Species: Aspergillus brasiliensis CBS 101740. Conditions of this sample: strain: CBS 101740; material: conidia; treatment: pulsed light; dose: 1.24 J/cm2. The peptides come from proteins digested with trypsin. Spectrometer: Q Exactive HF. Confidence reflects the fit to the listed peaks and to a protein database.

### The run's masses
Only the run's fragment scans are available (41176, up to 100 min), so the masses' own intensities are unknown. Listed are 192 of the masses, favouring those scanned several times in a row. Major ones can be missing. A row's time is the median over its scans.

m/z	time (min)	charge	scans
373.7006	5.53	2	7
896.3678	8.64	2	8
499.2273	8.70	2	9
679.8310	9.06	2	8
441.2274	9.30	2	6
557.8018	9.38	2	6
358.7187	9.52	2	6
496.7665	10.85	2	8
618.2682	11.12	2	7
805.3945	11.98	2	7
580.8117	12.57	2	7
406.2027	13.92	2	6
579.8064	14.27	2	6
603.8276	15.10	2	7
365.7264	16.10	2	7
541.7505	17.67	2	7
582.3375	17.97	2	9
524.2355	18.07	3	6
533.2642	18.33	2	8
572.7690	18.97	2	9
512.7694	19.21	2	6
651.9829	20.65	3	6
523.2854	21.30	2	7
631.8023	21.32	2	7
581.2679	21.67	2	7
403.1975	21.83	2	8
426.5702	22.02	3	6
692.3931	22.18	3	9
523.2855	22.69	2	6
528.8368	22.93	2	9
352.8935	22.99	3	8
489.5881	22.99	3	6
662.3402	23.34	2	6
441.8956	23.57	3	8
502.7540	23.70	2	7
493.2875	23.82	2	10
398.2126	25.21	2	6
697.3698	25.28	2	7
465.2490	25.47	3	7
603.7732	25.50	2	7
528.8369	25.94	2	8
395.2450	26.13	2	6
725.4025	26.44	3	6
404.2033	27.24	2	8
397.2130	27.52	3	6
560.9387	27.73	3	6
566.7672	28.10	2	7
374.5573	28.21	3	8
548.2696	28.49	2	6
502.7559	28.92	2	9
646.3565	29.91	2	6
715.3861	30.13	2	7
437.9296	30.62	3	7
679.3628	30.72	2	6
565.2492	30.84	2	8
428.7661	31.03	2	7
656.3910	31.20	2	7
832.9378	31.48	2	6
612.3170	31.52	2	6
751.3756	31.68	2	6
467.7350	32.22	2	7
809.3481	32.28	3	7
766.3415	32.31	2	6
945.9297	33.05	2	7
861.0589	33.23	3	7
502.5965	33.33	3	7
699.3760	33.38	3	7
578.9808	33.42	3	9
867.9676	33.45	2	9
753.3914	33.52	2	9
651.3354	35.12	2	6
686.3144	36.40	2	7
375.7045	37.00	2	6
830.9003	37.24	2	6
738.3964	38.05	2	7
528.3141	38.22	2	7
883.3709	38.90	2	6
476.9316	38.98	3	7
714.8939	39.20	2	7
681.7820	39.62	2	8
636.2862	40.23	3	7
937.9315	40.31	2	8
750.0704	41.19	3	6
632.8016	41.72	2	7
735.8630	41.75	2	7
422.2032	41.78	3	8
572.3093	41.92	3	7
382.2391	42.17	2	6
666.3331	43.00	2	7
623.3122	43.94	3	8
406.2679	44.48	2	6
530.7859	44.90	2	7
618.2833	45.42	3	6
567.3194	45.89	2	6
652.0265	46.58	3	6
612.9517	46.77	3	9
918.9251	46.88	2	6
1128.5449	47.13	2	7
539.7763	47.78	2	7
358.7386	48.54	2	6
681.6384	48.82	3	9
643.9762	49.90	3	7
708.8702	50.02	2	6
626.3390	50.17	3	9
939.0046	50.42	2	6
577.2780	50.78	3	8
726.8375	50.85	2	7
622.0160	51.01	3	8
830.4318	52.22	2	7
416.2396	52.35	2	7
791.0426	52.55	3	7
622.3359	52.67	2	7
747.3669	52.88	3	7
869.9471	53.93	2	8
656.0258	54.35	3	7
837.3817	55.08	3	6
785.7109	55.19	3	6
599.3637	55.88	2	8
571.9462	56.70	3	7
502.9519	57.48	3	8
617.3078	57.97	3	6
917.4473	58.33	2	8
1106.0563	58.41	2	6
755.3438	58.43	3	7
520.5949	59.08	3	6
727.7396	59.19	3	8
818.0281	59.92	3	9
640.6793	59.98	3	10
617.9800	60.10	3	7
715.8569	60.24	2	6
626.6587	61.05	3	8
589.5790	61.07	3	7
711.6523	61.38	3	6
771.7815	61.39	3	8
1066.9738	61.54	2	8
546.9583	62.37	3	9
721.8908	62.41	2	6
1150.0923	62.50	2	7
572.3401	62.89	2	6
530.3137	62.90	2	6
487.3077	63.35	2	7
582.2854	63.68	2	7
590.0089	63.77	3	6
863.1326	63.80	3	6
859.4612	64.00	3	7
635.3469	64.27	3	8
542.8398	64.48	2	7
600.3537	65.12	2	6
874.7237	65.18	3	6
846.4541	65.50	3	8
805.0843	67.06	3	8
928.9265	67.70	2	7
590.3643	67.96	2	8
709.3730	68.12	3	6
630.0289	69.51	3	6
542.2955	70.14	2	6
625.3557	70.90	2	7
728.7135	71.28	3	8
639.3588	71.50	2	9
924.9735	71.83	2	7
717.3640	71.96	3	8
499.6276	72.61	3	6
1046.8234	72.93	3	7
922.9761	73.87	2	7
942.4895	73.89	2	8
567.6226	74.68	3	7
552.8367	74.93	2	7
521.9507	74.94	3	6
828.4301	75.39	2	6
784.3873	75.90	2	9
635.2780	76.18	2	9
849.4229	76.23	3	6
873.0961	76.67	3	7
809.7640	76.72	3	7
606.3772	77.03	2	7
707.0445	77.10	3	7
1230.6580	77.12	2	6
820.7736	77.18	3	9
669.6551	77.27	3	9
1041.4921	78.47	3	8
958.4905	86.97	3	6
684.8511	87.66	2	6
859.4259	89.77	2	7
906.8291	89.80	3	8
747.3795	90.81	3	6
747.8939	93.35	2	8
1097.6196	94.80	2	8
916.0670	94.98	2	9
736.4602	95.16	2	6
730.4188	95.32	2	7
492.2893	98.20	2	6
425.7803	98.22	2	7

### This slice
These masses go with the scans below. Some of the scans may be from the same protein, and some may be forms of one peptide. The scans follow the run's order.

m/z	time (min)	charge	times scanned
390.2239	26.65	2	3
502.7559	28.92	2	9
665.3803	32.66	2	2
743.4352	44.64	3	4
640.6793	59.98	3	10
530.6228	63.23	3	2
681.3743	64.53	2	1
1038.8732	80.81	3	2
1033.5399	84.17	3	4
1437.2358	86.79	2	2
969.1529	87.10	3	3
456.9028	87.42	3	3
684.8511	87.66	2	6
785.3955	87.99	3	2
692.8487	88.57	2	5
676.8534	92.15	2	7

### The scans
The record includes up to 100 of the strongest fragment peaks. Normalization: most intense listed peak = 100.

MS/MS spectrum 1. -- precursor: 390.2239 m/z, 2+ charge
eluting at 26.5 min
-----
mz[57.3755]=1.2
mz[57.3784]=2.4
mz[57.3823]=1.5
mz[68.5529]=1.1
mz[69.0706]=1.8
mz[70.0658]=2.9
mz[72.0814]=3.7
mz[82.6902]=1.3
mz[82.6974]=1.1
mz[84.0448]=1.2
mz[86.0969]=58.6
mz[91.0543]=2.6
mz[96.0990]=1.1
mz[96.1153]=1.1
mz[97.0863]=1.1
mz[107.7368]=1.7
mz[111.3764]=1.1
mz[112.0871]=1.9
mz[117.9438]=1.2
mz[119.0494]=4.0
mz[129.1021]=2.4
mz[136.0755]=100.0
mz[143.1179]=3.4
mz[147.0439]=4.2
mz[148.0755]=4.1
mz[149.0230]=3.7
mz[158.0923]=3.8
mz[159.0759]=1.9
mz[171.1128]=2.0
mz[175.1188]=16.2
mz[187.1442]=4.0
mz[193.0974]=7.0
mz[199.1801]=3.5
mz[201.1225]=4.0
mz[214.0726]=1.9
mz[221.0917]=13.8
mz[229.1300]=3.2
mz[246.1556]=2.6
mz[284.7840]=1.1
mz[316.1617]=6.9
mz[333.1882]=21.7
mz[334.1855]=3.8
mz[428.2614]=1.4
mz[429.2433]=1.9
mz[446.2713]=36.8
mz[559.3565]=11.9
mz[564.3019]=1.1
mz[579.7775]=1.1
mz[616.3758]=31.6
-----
Peak identities:
* 175.1188 = y1 +R
* 246.1556 = y2 +A
* 333.1882 = y3 +S
* 446.2713 = y4 +I
* 559.3565 = y5 +I
* 616.3758 = y6 +G
* 221.0917 = b2 +YG
* 158.0923 = y1-NH3
* 229.1300 = y2-NH3
* 428.2614 = y4-H2O
* 316.1617 = b3-H2O
* 193.0974 = a2
* 143.1179 = int(GI-CO)
* 159.0759 = int(SA)
* 171.1128 = int(GI)
* 201.1225 = int(IS)
* 86.0969 = immonium L/I
* 112.0871 = immonium R-NH3
* 136.0755 = immonium Y
Putative peptide: YGIISAR (near certain)

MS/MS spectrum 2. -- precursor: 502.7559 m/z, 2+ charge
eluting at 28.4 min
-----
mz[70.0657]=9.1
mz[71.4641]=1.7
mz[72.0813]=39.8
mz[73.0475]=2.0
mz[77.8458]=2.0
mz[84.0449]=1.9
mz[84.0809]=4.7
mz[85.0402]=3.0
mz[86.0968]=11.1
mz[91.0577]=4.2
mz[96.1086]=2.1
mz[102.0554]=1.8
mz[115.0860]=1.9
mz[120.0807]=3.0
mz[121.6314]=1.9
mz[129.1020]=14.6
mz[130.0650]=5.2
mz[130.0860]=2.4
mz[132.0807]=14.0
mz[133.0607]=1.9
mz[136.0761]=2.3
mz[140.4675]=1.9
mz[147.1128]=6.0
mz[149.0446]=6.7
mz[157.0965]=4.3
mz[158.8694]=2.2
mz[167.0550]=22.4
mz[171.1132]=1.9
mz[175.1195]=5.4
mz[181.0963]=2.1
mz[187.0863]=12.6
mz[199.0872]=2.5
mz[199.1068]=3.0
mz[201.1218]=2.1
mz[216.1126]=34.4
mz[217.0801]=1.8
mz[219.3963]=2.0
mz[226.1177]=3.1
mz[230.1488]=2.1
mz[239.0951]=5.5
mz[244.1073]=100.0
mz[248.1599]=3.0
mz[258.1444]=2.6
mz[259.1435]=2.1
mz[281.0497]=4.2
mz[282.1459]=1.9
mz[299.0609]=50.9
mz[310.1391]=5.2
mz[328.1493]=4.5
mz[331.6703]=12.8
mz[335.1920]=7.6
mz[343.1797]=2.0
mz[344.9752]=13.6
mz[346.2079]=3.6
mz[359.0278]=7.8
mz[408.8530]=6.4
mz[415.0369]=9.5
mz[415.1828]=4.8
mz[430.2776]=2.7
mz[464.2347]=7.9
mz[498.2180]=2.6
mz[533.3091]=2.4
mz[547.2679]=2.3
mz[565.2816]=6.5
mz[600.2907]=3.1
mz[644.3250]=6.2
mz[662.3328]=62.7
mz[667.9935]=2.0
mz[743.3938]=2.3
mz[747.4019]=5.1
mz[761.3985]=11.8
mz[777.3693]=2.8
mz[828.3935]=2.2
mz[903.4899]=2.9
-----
Peak identities:
* 147.1128 = y1 +K
* 248.1599 = y2 +T
* 335.1920 = y3 +S
* 464.2347 = y4 +E
* 565.2816 = y5 +T
* 662.3328 = y6 +P
* 331.6703 = y6^2
* 761.3985 = y7 +V
* 244.1073 = b2 +GW
* 343.1797 = b3 +V
* 129.1020 = y1-H2O
* 130.0860 = y1-NH3
* 230.1488 = y2-H2O
* 547.2679 = y5-H2O
* 644.3250 = y6-H2O
* 743.3938 = y7-H2O
* 216.1126 = a2
* 171.1132 = int(PT-CO)
* 181.0963 = int(PT-H2O)
* 199.1068 = int(PT)
* 217.0801 = int(ES)
* 310.1391 = int(PTE-H2O)
* 328.1493 = int(PTE)
* 415.1828 = int(PTES)
* 70.0657 = immonium P
* 72.0813 = immonium V
* 84.0449 = immonium E-H2O
* 84.0809 = immonium K-NH3
* 102.0554 = immonium E
Putative peptide: GWVPTESTK (near certain)

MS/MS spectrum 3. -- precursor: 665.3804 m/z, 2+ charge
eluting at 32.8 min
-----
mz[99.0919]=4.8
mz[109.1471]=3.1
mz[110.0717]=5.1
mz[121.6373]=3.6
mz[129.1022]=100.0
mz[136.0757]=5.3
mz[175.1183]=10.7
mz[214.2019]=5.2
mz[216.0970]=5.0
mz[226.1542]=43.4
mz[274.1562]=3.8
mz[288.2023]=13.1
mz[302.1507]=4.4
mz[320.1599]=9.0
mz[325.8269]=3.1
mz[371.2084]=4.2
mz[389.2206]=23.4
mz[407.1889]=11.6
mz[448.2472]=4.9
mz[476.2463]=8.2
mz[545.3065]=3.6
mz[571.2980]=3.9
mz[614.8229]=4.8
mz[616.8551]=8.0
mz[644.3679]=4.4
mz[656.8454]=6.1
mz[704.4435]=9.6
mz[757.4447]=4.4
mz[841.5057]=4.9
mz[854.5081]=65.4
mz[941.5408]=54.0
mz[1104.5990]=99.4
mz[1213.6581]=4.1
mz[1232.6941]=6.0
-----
Peak identities:
* 175.1183 = y1 +R
* 288.2023 = y2 +L
* 545.3065 = y4 +QE
* 644.3679 = y5 +V
* 757.4447 = y6 +I
* 854.5081 = y7 +P
* 941.5408 = y8 +S
* 1104.5990 = y9 +Y
* 1232.6941 = y10 +K
* 616.8551 = y10^2
* 226.1542 = b2 +PK
* 389.2206 = b3 +Y
* 476.2463 = b4 +S
* 371.2084 = b3-H2O
* 448.2472 = b8-H2O^2
* 136.0757 = immonium Y
Putative peptide: PKYSPIVQELR (near certain)

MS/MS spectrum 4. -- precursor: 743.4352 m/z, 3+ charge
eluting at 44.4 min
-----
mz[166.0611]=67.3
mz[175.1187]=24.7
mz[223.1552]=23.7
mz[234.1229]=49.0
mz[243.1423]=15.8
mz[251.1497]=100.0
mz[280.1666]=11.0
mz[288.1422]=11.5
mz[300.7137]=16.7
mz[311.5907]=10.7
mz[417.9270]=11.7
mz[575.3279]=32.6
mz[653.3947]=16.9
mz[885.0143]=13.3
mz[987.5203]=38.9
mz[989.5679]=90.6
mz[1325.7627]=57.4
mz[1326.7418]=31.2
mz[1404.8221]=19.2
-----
Peak identities:
* 175.1187 = y1 +R
* 575.3279 = y4 +W[Oxidation]VV
* 987.5203 = y8
* 1325.7627 = y11 +PLK
* 989.5679 = y17^2
* 251.1497 = b2 +IH
* 223.1552 = a2
* 243.1423 = int(NK)
* 653.3947 = int(PLSINK)
Putative peptide: IHPLSINKPLKPLSDW[Oxidation]VVR (toss-up)

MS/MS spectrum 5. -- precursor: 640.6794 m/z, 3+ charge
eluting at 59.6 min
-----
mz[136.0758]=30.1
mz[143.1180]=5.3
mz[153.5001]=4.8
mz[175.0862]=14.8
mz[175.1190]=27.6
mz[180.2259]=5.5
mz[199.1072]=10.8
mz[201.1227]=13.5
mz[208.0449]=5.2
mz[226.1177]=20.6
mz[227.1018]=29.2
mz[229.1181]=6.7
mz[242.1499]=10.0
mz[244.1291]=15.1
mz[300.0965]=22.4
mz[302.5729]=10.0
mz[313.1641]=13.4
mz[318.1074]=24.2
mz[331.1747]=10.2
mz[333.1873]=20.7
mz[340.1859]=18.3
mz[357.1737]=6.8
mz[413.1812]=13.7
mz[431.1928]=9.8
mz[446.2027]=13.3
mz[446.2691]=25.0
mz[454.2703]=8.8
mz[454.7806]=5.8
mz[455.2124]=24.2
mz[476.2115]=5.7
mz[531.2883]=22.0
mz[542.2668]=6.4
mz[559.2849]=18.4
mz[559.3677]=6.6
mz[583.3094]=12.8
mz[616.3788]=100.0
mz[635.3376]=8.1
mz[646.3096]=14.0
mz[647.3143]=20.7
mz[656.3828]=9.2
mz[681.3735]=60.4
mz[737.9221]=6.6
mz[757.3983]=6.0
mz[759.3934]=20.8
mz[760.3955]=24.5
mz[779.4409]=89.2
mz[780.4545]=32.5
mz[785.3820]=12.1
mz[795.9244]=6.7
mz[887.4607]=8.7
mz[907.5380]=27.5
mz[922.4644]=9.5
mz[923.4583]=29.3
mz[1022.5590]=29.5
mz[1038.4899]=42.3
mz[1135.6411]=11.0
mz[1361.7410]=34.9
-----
Against scan 1, this peptide measures about 1140.58 Da heavier. The peaks in common include scan 1's y1, y3, y4 and y6.
Peak identities:
* 175.1190 = y1 +R
* 333.1873 = y3 +SA
* 446.2691 = y4 +I
* 616.3788 = y6 +GI
* 779.4409 = y7 +Y
* 907.5380 = y8 +K
* 454.2703 = y8^2
* 1022.5590 = y9 +D
* 1135.6411 = y10 +L
* 1361.7410 = y12 +PE
* 681.3735 = y12^2
* 737.9221 = y13^2 +I
* 331.1747 = b2 +KW[Oxidation]
* 446.2027 = b3 +D
* 559.2849 = b4 +I
* 785.3820 = b6 +PE
* 887.4607 = y15-H2O^2
* 313.1641 = b2-H2O
* 542.2668 = b4-NH3
* 531.2883 = a4
* 199.1072 = int(PE-CO)
* 201.1227 = int(IS)
* 227.1018 = int(PE)
* 229.1181 = int(DI)
* 244.1291 = int(DK)
* 318.1074 = int(W[Oxidation]D)
* 340.1859 = int(IPE)
* 431.1928 = int(W[Oxidation]DI)
* 455.2124 = int(DIPE)
* 583.3094 = int(PELDK)
* 136.0758 = immonium Y
Putative peptide: KW[Oxidation]DIPELDKYGIISAR (likely)

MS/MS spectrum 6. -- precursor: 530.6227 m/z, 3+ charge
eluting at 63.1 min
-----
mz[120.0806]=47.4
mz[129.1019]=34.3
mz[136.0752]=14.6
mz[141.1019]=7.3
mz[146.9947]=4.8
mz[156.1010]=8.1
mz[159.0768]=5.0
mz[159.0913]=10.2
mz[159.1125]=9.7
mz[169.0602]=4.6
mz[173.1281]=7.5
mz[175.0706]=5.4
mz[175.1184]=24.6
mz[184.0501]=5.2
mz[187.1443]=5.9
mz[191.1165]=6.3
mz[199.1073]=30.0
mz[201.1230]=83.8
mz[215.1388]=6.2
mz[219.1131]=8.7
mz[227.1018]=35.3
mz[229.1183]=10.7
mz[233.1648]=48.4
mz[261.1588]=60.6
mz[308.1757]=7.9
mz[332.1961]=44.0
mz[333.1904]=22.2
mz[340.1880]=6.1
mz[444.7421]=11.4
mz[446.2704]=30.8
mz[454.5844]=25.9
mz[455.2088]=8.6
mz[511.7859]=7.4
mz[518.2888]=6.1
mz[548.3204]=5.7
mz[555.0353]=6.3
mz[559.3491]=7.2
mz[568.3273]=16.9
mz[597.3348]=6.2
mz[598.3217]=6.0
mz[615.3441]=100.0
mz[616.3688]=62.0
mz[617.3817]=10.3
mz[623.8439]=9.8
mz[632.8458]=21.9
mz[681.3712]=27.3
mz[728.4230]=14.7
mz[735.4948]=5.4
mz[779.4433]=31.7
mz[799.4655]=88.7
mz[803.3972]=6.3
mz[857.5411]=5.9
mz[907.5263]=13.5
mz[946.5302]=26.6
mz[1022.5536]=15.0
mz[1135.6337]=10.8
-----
Against scan 1, the neutral mass is about 810.41 Da heavier. Recurring here: that scan's y1, y3, y4, y5 and y6.
Peak identities:
* 175.1184 = y1 +R
* 333.1904 = y3 +SA
* 446.2704 = y4 +I
* 559.3491 = y5 +I
* 616.3688 = y6 +G
* 779.4433 = y7 +Y
* 907.5263 = y8 +K
* 1022.5536 = y9 +D
* 511.7859 = y9^2
* 1135.6337 = y10 +L
* 568.3273 = y10^2
* 632.8458 = y11^2 +E
* 681.3712 = y12^2 +P
* 454.5844 = y12^3
* 229.1183 = b2 +DI
* 455.2088 = b4 +PE
* 623.8439 = y11-H2O^2
* 201.1230 = a2
* 340.1880 = int(IPE)
* 136.0752 = immonium Y
Putative peptide: DIPELDKYGIISAR (near certain)

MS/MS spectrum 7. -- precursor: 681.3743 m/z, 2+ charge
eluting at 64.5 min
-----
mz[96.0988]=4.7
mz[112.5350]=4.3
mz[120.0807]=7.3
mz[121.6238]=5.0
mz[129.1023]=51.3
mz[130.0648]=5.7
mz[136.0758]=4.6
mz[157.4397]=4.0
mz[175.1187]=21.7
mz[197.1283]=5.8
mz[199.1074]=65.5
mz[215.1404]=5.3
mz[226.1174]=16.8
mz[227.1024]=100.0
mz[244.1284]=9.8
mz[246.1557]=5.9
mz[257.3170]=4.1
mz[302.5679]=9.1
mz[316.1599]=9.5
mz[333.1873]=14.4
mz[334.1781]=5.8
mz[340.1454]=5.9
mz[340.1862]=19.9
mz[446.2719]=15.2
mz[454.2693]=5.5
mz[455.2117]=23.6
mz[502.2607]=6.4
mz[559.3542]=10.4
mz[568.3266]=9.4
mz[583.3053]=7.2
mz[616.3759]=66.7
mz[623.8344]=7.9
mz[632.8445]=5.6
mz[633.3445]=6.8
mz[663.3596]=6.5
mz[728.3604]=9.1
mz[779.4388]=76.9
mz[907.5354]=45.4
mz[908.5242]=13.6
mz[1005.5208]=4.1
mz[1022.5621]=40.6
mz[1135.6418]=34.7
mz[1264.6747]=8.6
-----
Against scan 6, the neutral mass is about 228.11 Da lighter. Recurring here: scan 6's y5, y6, y7, y8, y9, y10, y10^2 and y11^2. Shifted by that mass: that scan's b4 to 227.1024 (b2 here).
Peak identities:
* 175.1187 = y1 +R
* 246.1557 = y2 +A
* 333.1873 = y3 +S
* 446.2719 = y4 +I
* 559.3542 = y5 +I
* 616.3759 = y6 +G
* 779.4388 = y7 +Y
* 907.5354 = y8 +K
* 454.2693 = y8^2
* 1022.5621 = y9 +D
* 1135.6418 = y10 +L
* 568.3266 = y10^2
* 1264.6747 = y11 +E
* 632.8445 = y11^2
* 227.1024 = b2 +PE
* 340.1862 = b3 +L
* 455.2117 = b4 +D
* 583.3053 = b5 +K
* 316.1599 = y3-NH3
* 623.8344 = y11-H2O^2
* 728.3604 = b6-H2O
* 199.1074 = a2
* 244.1284 = int(DK)
* 334.1781 = int(YGI)
* 136.0758 = immonium Y
* 633.3445 = y11^2 isotope
Putative peptide: PELDKYGIISAR (near certain)

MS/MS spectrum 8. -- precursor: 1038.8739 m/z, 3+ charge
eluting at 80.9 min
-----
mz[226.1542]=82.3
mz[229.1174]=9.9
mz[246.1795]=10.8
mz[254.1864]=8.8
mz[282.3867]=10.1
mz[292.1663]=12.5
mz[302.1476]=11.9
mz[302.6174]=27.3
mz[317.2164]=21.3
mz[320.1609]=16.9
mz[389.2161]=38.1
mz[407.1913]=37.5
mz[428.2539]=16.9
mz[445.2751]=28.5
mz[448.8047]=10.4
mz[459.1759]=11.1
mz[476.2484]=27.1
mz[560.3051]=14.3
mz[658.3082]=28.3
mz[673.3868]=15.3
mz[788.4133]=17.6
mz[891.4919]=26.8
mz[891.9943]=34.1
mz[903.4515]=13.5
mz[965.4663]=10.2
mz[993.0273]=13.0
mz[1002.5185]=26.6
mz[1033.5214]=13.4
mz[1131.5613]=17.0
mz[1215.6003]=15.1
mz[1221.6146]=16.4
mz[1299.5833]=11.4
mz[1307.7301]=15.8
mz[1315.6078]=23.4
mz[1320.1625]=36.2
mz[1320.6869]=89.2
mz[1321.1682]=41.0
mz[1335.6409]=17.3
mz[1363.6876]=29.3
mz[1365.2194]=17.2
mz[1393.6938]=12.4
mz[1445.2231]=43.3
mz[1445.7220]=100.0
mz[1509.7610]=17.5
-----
Relative to scan 3, this peptide measures about 1784.85 Da heavier. Shared peaks include that scan's b2, b3 and b4.
Peak identities:
* 246.1795 = y2 +VK
* 317.2164 = y3 +A
* 445.2751 = y4 +Q
* 560.3051 = y5 +D
* 673.3868 = y6 +L
* 788.4133 = y7 +D
* 903.4515 = y8 +D
* 1002.5185 = y9 +V
* 1131.5613 = y10 +E
* 1320.1625 = y22^2
* 1363.6876 = y23^2 +S
* 1445.2231 = y24^2 +Y
* 226.1542 = b2 +PK
* 389.2161 = b3 +Y
* 476.2484 = b4 +S
* 891.4919 = b15^2
* 1221.6146 = b20^2
* 428.2539 = y4-NH3
* 1315.6078 = y11-H2O
* 658.3082 = y11-H2O^2
* 229.1174 = int(EV)
* 292.1663 = int(KY)
* 891.9943 = b15^2 isotope
* 1445.7220 = y24^2 isotope
Putative peptide: PKYSPIVQELRDELLW[Oxidation]EVDDLDQAVK (likely)

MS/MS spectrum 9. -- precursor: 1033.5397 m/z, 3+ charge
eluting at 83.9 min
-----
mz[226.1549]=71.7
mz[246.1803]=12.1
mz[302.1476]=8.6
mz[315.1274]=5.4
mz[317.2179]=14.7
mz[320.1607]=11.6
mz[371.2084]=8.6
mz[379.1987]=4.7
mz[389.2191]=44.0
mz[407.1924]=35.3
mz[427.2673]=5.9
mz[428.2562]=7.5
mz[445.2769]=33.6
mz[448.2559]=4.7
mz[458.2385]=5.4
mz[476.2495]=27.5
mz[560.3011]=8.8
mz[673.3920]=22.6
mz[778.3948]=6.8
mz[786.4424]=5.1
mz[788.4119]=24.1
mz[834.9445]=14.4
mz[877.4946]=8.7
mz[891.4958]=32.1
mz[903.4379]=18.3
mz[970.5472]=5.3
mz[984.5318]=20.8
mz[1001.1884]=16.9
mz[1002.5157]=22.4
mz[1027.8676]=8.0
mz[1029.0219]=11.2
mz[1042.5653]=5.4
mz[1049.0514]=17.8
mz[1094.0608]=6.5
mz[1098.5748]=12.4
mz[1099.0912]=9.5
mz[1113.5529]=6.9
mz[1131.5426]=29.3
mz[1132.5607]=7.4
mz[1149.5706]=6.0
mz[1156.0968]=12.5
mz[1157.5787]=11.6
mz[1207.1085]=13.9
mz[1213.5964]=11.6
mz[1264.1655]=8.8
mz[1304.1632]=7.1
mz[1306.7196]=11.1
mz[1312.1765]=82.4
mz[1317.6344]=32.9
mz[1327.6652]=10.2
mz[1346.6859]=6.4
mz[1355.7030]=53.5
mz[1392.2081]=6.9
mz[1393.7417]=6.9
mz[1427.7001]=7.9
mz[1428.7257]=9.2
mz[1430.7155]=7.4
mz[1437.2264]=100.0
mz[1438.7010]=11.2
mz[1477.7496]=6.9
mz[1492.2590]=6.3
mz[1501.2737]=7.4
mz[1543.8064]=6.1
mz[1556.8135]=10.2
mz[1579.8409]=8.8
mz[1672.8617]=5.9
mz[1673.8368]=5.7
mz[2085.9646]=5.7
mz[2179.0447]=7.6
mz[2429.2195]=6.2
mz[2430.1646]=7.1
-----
Relative to scan 3, the neutral mass is about 1768.85 Da heavier. Shared peaks include that scan's b2, b3 and b4. Moved by the same mass, divided by the ion's charge: that scan's y10^2 to 1501.2737 (y25^2 here).
Peak identities:
* 246.1803 = y2 +VK
* 317.2179 = y3 +A
* 445.2769 = y4 +Q
* 560.3011 = y5 +D
* 673.3920 = y6 +L
* 788.4119 = y7 +D
* 903.4379 = y8 +D
* 1002.5157 = y9 +V
* 1131.5426 = y10 +E
* 1317.6344 = y11 +W
* 1430.7155 = y12 +L
* 1543.8064 = y13 +L
* 1672.8617 = y14 +E
* 1029.0219 = y17^2 +LRD
* 1157.5787 = y19^2 +QE
* 1207.1085 = y20^2 +V
* 1312.1765 = y22^2 +PI
* 1355.7030 = y23^2 +S
* 1437.2264 = y24^2 +Y
* 1501.2737 = y25^2 +K
* 1001.1884 = y25^3
* 226.1549 = b2 +PK
* 389.2191 = b3 +Y
* 476.2495 = b4 +S
* 1042.5653 = b9
* 778.3948 = b13^2
* 834.9445 = b14^2 +L
* 891.4958 = b15^2 +L
* 984.5318 = b16^2 +W
* 1049.0514 = b17^2 +E
* 1098.5748 = b18^2 +V
* 1156.0968 = b19^2 +D
* 1213.5964 = b20^2 +D
* 1327.6652 = b22^2 +LD
* 427.2673 = y4-H2O
* 428.2562 = y4-NH3
* 1113.5529 = y10-H2O
* 1346.6859 = y23-H2O^2
* 1428.7257 = y24-NH3^2
* 1492.2590 = y25-H2O^2
* 371.2084 = b3-H2O
* 458.2385 = b4-H2O
* 448.2559 = b8-H2O^2
* 1027.8676 = parent-NH3^3
* 315.1274 = int(DQA)
* 379.1987 = int(KYS)
Putative peptide: PKYSPIVQELRDELLWEVDDLDQAVK (near certain)

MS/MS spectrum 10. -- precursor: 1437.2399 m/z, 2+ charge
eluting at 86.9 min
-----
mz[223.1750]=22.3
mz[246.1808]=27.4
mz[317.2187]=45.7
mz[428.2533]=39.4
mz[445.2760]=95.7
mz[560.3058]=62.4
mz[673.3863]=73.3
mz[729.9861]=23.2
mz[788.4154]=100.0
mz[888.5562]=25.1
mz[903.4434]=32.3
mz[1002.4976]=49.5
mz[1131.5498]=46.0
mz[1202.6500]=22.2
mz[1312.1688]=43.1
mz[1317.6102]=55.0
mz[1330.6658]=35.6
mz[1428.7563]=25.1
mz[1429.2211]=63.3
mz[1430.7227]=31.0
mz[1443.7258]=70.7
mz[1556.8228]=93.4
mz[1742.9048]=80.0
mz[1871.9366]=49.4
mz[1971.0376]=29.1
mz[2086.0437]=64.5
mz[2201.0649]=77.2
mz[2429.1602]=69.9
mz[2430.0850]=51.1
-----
Compared with scan 9, the neutral mass is about 225.13 Da lighter. The peaks in common include that scan's y6, y7, y8, y9, y10, y11, y12 and y22^2.
Peak identities:
* 246.1808 = y2 +VK
* 317.2187 = y3 +A
* 445.2760 = y4 +Q
* 673.3863 = y6 +LD
* 788.4154 = y7 +D
* 903.4434 = y8 +D
* 1002.4976 = y9 +V
* 1131.5498 = y10 +E
* 1317.6102 = y11 +W
* 1430.7227 = y12 +L
* 1312.1688 = y22^2
* 560.3058 = b5
* 1330.6658 = b11
* 1443.7258 = b12 +L
* 1556.8228 = b13 +L
* 1742.9048 = b14 +W
* 1871.9366 = b15 +E
* 1971.0376 = b16 +V
* 2086.0437 = b17 +D
* 2201.0649 = b18 +D
* 2429.1602 = b20 +LD
* 428.2533 = y4-NH3
Putative peptide: YSPIVQELRDELLWEVDDLDQAVK (very likely)

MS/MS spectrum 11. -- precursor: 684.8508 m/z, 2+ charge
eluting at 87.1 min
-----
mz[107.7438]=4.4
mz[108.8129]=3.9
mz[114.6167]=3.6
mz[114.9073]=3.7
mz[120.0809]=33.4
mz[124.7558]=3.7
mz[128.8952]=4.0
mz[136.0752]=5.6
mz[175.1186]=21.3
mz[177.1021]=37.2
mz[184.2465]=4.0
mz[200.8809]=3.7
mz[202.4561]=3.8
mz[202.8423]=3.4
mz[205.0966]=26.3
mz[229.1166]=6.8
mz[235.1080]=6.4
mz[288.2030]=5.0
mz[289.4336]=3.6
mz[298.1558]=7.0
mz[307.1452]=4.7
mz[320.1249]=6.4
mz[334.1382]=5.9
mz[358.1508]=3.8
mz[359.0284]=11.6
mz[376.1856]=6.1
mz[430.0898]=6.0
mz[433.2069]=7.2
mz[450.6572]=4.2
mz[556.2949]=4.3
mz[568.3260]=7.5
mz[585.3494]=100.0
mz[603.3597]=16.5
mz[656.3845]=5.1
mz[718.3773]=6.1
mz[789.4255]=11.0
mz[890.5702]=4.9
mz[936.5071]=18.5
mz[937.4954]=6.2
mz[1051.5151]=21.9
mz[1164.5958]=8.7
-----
Peak identities:
* 175.1186 = y1 +R
* 288.2030 = y2 +I
* 603.3597 = y4 +W[Oxidation]L
* 718.3773 = y5 +D
* 789.4255 = y6 +A
* 936.5071 = y7 +F
* 1051.5151 = y8 +D
* 1164.5958 = y9 +L
* 205.0966 = b2 +GF
* 433.2069 = b4 +LD
* 585.3494 = y4-H2O
* 177.1021 = a2
* 229.1166 = int(LD)
* 334.1382 = int(DFA)
* 376.1856 = int(FLD)
* 120.0809 = immonium F
Putative peptide: GFLDFADW[Oxidation]LIR (likely)

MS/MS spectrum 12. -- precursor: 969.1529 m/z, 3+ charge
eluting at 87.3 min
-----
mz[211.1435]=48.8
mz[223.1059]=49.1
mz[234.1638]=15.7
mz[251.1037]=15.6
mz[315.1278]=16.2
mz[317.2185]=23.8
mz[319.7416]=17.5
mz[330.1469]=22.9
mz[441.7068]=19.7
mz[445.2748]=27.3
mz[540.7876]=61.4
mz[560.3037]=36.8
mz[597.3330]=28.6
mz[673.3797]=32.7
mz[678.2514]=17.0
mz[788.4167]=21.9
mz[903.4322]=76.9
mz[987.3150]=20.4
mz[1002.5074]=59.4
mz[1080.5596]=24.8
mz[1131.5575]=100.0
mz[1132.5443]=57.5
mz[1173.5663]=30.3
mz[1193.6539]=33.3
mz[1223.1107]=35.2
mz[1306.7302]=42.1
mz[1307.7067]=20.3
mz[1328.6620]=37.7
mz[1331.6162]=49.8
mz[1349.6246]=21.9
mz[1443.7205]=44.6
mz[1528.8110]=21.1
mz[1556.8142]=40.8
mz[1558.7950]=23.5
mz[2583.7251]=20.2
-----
Relative to scan 10, this peptide measures about 31.97 Da heavier. Shared peaks include scan 10's b13, y3, y4, y6, y7, y8, y9 and y10.
Peak identities:
* 317.2185 = y3 +AVK
* 445.2748 = y4 +Q
* 673.3797 = y6 +LD
* 788.4167 = y7 +D
* 903.4322 = y8 +D
* 1002.5074 = y9 +V
* 1131.5575 = y10 +E
* 1349.6246 = y11 +W[Dioxidation]
* 1223.1107 = y20^2
* 251.1037 = b2 +YS
* 560.3037 = b5 +PIV
* 1443.7205 = b12
* 1556.8142 = b13 +L
* 1173.5663 = b19^2
* 1331.6162 = y11-H2O
* 330.1469 = b3-H2O
* 223.1059 = a2
* 211.1435 = int(PI)
* 315.1278 = int(DQA)
Putative peptide: YSPIVQELRDELLW[Dioxidation]EVDDLDQAVK (very likely)

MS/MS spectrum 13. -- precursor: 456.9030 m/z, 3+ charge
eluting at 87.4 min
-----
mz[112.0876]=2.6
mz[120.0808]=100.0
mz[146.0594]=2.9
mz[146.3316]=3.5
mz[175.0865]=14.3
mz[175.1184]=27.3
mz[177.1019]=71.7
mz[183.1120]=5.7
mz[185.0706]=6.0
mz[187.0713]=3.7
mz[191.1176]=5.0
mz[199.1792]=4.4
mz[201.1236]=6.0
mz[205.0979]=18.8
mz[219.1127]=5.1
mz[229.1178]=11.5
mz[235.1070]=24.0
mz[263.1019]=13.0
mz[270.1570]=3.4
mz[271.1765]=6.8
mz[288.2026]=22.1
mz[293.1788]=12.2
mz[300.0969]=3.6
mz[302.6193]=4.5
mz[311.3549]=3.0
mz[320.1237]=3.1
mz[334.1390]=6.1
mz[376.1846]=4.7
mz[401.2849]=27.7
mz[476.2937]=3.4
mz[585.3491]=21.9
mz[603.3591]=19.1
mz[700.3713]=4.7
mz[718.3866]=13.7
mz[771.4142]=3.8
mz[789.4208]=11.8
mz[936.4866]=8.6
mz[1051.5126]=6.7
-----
Peak identities:
* 175.1184 = y1 +R
* 288.2026 = y2 +I
* 401.2849 = y3 +L
* 603.3591 = y4 +W[Oxidation]
* 718.3866 = y5 +D
* 789.4208 = y6 +A
* 936.4866 = y7 +F
* 1051.5126 = y8 +D
* 205.0979 = b2 +GF
* 271.1765 = y2-NH3
* 585.3491 = y4-H2O
* 700.3713 = y5-H2O
* 771.4142 = y6-H2O
* 177.1019 = a2
* 187.0713 = int(AD)
* 191.1176 = int(FA-CO)
* 201.1236 = int(LD-CO)
* 219.1127 = int(FA)
* 229.1178 = int(LD)
* 235.1070 = int(DF-CO)
* 263.1019 = int(DF)
* 334.1390 = int(DFA)
* 376.1846 = int(FLD)
* 112.0876 = immonium R-NH3
* 120.0808 = immonium F
Putative peptide: GFLDFADW[Oxidation]LIR (very likely)

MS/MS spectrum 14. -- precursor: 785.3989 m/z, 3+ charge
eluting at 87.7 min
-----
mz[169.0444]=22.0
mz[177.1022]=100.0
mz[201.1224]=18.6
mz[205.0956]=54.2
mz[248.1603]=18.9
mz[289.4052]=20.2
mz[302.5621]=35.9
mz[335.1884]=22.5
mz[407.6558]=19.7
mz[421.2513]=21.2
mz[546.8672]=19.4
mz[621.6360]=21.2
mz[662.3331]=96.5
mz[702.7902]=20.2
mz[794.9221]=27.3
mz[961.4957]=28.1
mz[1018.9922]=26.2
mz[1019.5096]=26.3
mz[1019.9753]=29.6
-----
Peak identities:
* 248.1603 = y2 +TK
* 335.1884 = y3 +S
* 662.3331 = y6 +PTE
* 794.9221 = y13^2
* 961.4957 = y16^2 +FAD
* 1018.9922 = y17^2 +D
* 205.0956 = b2 +GF
* 177.1022 = a2
Putative peptide: GFLDFADW[Oxidation]LIRGWVPTESTK (long shot) / GFLDFADWLIRGW[Oxidation]VPTESTK (long shot)
The fragments leave the site open.

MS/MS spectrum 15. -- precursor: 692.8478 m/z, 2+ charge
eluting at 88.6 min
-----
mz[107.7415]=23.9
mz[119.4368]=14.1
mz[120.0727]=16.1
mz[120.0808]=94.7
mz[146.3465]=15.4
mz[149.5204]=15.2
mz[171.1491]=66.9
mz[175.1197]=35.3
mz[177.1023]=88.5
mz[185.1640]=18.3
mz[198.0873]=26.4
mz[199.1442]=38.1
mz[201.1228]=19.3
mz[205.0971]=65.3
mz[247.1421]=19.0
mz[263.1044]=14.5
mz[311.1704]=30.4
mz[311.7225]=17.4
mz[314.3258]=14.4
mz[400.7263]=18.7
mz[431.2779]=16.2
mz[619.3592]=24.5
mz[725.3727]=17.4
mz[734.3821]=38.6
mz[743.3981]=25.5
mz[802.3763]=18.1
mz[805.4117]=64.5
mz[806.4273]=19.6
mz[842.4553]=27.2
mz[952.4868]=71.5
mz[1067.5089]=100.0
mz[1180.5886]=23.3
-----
Compared with scan 13, this peptide measures about 15.99 Da heavier. Shared peaks include scan 13's b2 and y1. Shifted by that mass: that scan's y4 to 619.3592, y5 to 734.3821, y6 to 805.4117, y7 to 952.4868, y8 to 1067.5089.
Peak identities:
* 175.1197 = y1 +R
* 619.3592 = y4 +W[Dioxidation]LI
* 734.3821 = y5 +D
* 805.4117 = y6 +A
* 952.4868 = y7 +F
* 1067.5089 = y8 +D
* 1180.5886 = y9 +L
* 205.0971 = b2 +GF
* 177.1023 = a2
* 263.1044 = int(DF)
* 120.0808 = immonium F
Putative peptide: GFLDFADW[Dioxidation]LIR (very likely)

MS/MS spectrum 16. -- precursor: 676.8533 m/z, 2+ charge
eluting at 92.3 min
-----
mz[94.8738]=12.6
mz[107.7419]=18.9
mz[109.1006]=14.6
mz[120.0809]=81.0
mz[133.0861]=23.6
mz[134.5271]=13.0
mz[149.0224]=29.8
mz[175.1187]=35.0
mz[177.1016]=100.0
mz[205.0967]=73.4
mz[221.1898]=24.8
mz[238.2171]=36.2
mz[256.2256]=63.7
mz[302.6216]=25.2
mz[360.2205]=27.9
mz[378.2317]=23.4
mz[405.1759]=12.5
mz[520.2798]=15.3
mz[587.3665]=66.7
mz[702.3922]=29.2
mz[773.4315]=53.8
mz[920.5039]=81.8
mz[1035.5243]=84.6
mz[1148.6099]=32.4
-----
Against scan 13, the neutral mass is about 16.00 Da lighter. Shared peaks include scan 13's b2 and y1. Moved by the same mass: that scan's y4 to 587.3665, y5 to 702.3922, y6 to 773.4315, y7 to 920.5039, y8 to 1035.5243.
Peak identities:
* 175.1187 = y1 +R
* 587.3665 = y4 +WLI
* 702.3922 = y5 +D
* 773.4315 = y6 +A
* 920.5039 = y7 +F
* 1035.5243 = y8 +D
* 1148.6099 = y9 +L
* 205.0967 = b2 +GF
* 177.1016 = a2
* 120.0809 = immonium F
Putative peptide: GFLDFADWLIR (near certain)

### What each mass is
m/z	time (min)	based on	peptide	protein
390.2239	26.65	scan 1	YGIISAR	Phosphatidylserine decarboxylase (A0A1L9U396)
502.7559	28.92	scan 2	GWVPTESTK	Phosphatidylserine decarboxylase (A0A1L9U396)
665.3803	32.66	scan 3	PKYSPIVQELR	Phosphatidylserine decarboxylase (A0A1L9U396)
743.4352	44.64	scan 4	IHPLSINKPLKPLSDW[Oxidation]VVR (only a guess)	Phosphatidylserine decarboxylase (A0A1L9U396), if the peptide is right
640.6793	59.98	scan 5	KW[Oxidation]DIPELDKYGIISAR (uncertain)	Phosphatidylserine decarboxylase (A0A1L9U396), if the peptide is right
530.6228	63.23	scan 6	DIPELDKYGIISAR	Phosphatidylserine decarboxylase (A0A1L9U396)
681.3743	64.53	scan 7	PELDKYGIISAR	Phosphatidylserine decarboxylase (A0A1L9U396)
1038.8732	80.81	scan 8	PKYSPIVQELRDELLW[Oxidation]EVDDLDQAVK (uncertain)	Phosphatidylserine decarboxylase (A0A1L9U396), if the peptide is right
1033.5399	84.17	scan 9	PKYSPIVQELRDELLWEVDDLDQAVK	Phosphatidylserine decarboxylase (A0A1L9U396)
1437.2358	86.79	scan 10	YSPIVQELRDELLWEVDDLDQAVK	Phosphatidylserine decarboxylase (A0A1L9U396)
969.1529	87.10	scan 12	YSPIVQELRDELLW[Dioxidation]EVDDLDQAVK	Phosphatidylserine decarboxylase (A0A1L9U396)
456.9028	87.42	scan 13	GFLDFADW[Oxidation]LIR	Phosphatidylserine decarboxylase (A0A1L9U396)
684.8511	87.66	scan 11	GFLDFADW[Oxidation]LIR (uncertain)	Phosphatidylserine decarboxylase (A0A1L9U396), if the peptide is right
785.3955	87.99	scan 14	GFLDFADW[Oxidation]LIRGWVPTESTK (only a guess)	Phosphatidylserine decarboxylase (A0A1L9U396), if the peptide is right
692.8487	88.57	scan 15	GFLDFADW[Dioxidation]LIR	Phosphatidylserine decarboxylase (A0A1L9U396)
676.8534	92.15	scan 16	GFLDFADWLIR	Phosphatidylserine decarboxylase (A0A1L9U396)

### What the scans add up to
- Scans 1, 2, 3, 6, 7, 9, 10, 12, 13, 15 and 16: 8 peptides of Phosphatidylserine decarboxylase (ASPBRDRAFT_49221, A0A1L9U396). These scans cover residues 2-27 and 33-66 of its 437 residues. Scans 4, 5, 8, 11 and 14 may belong here too.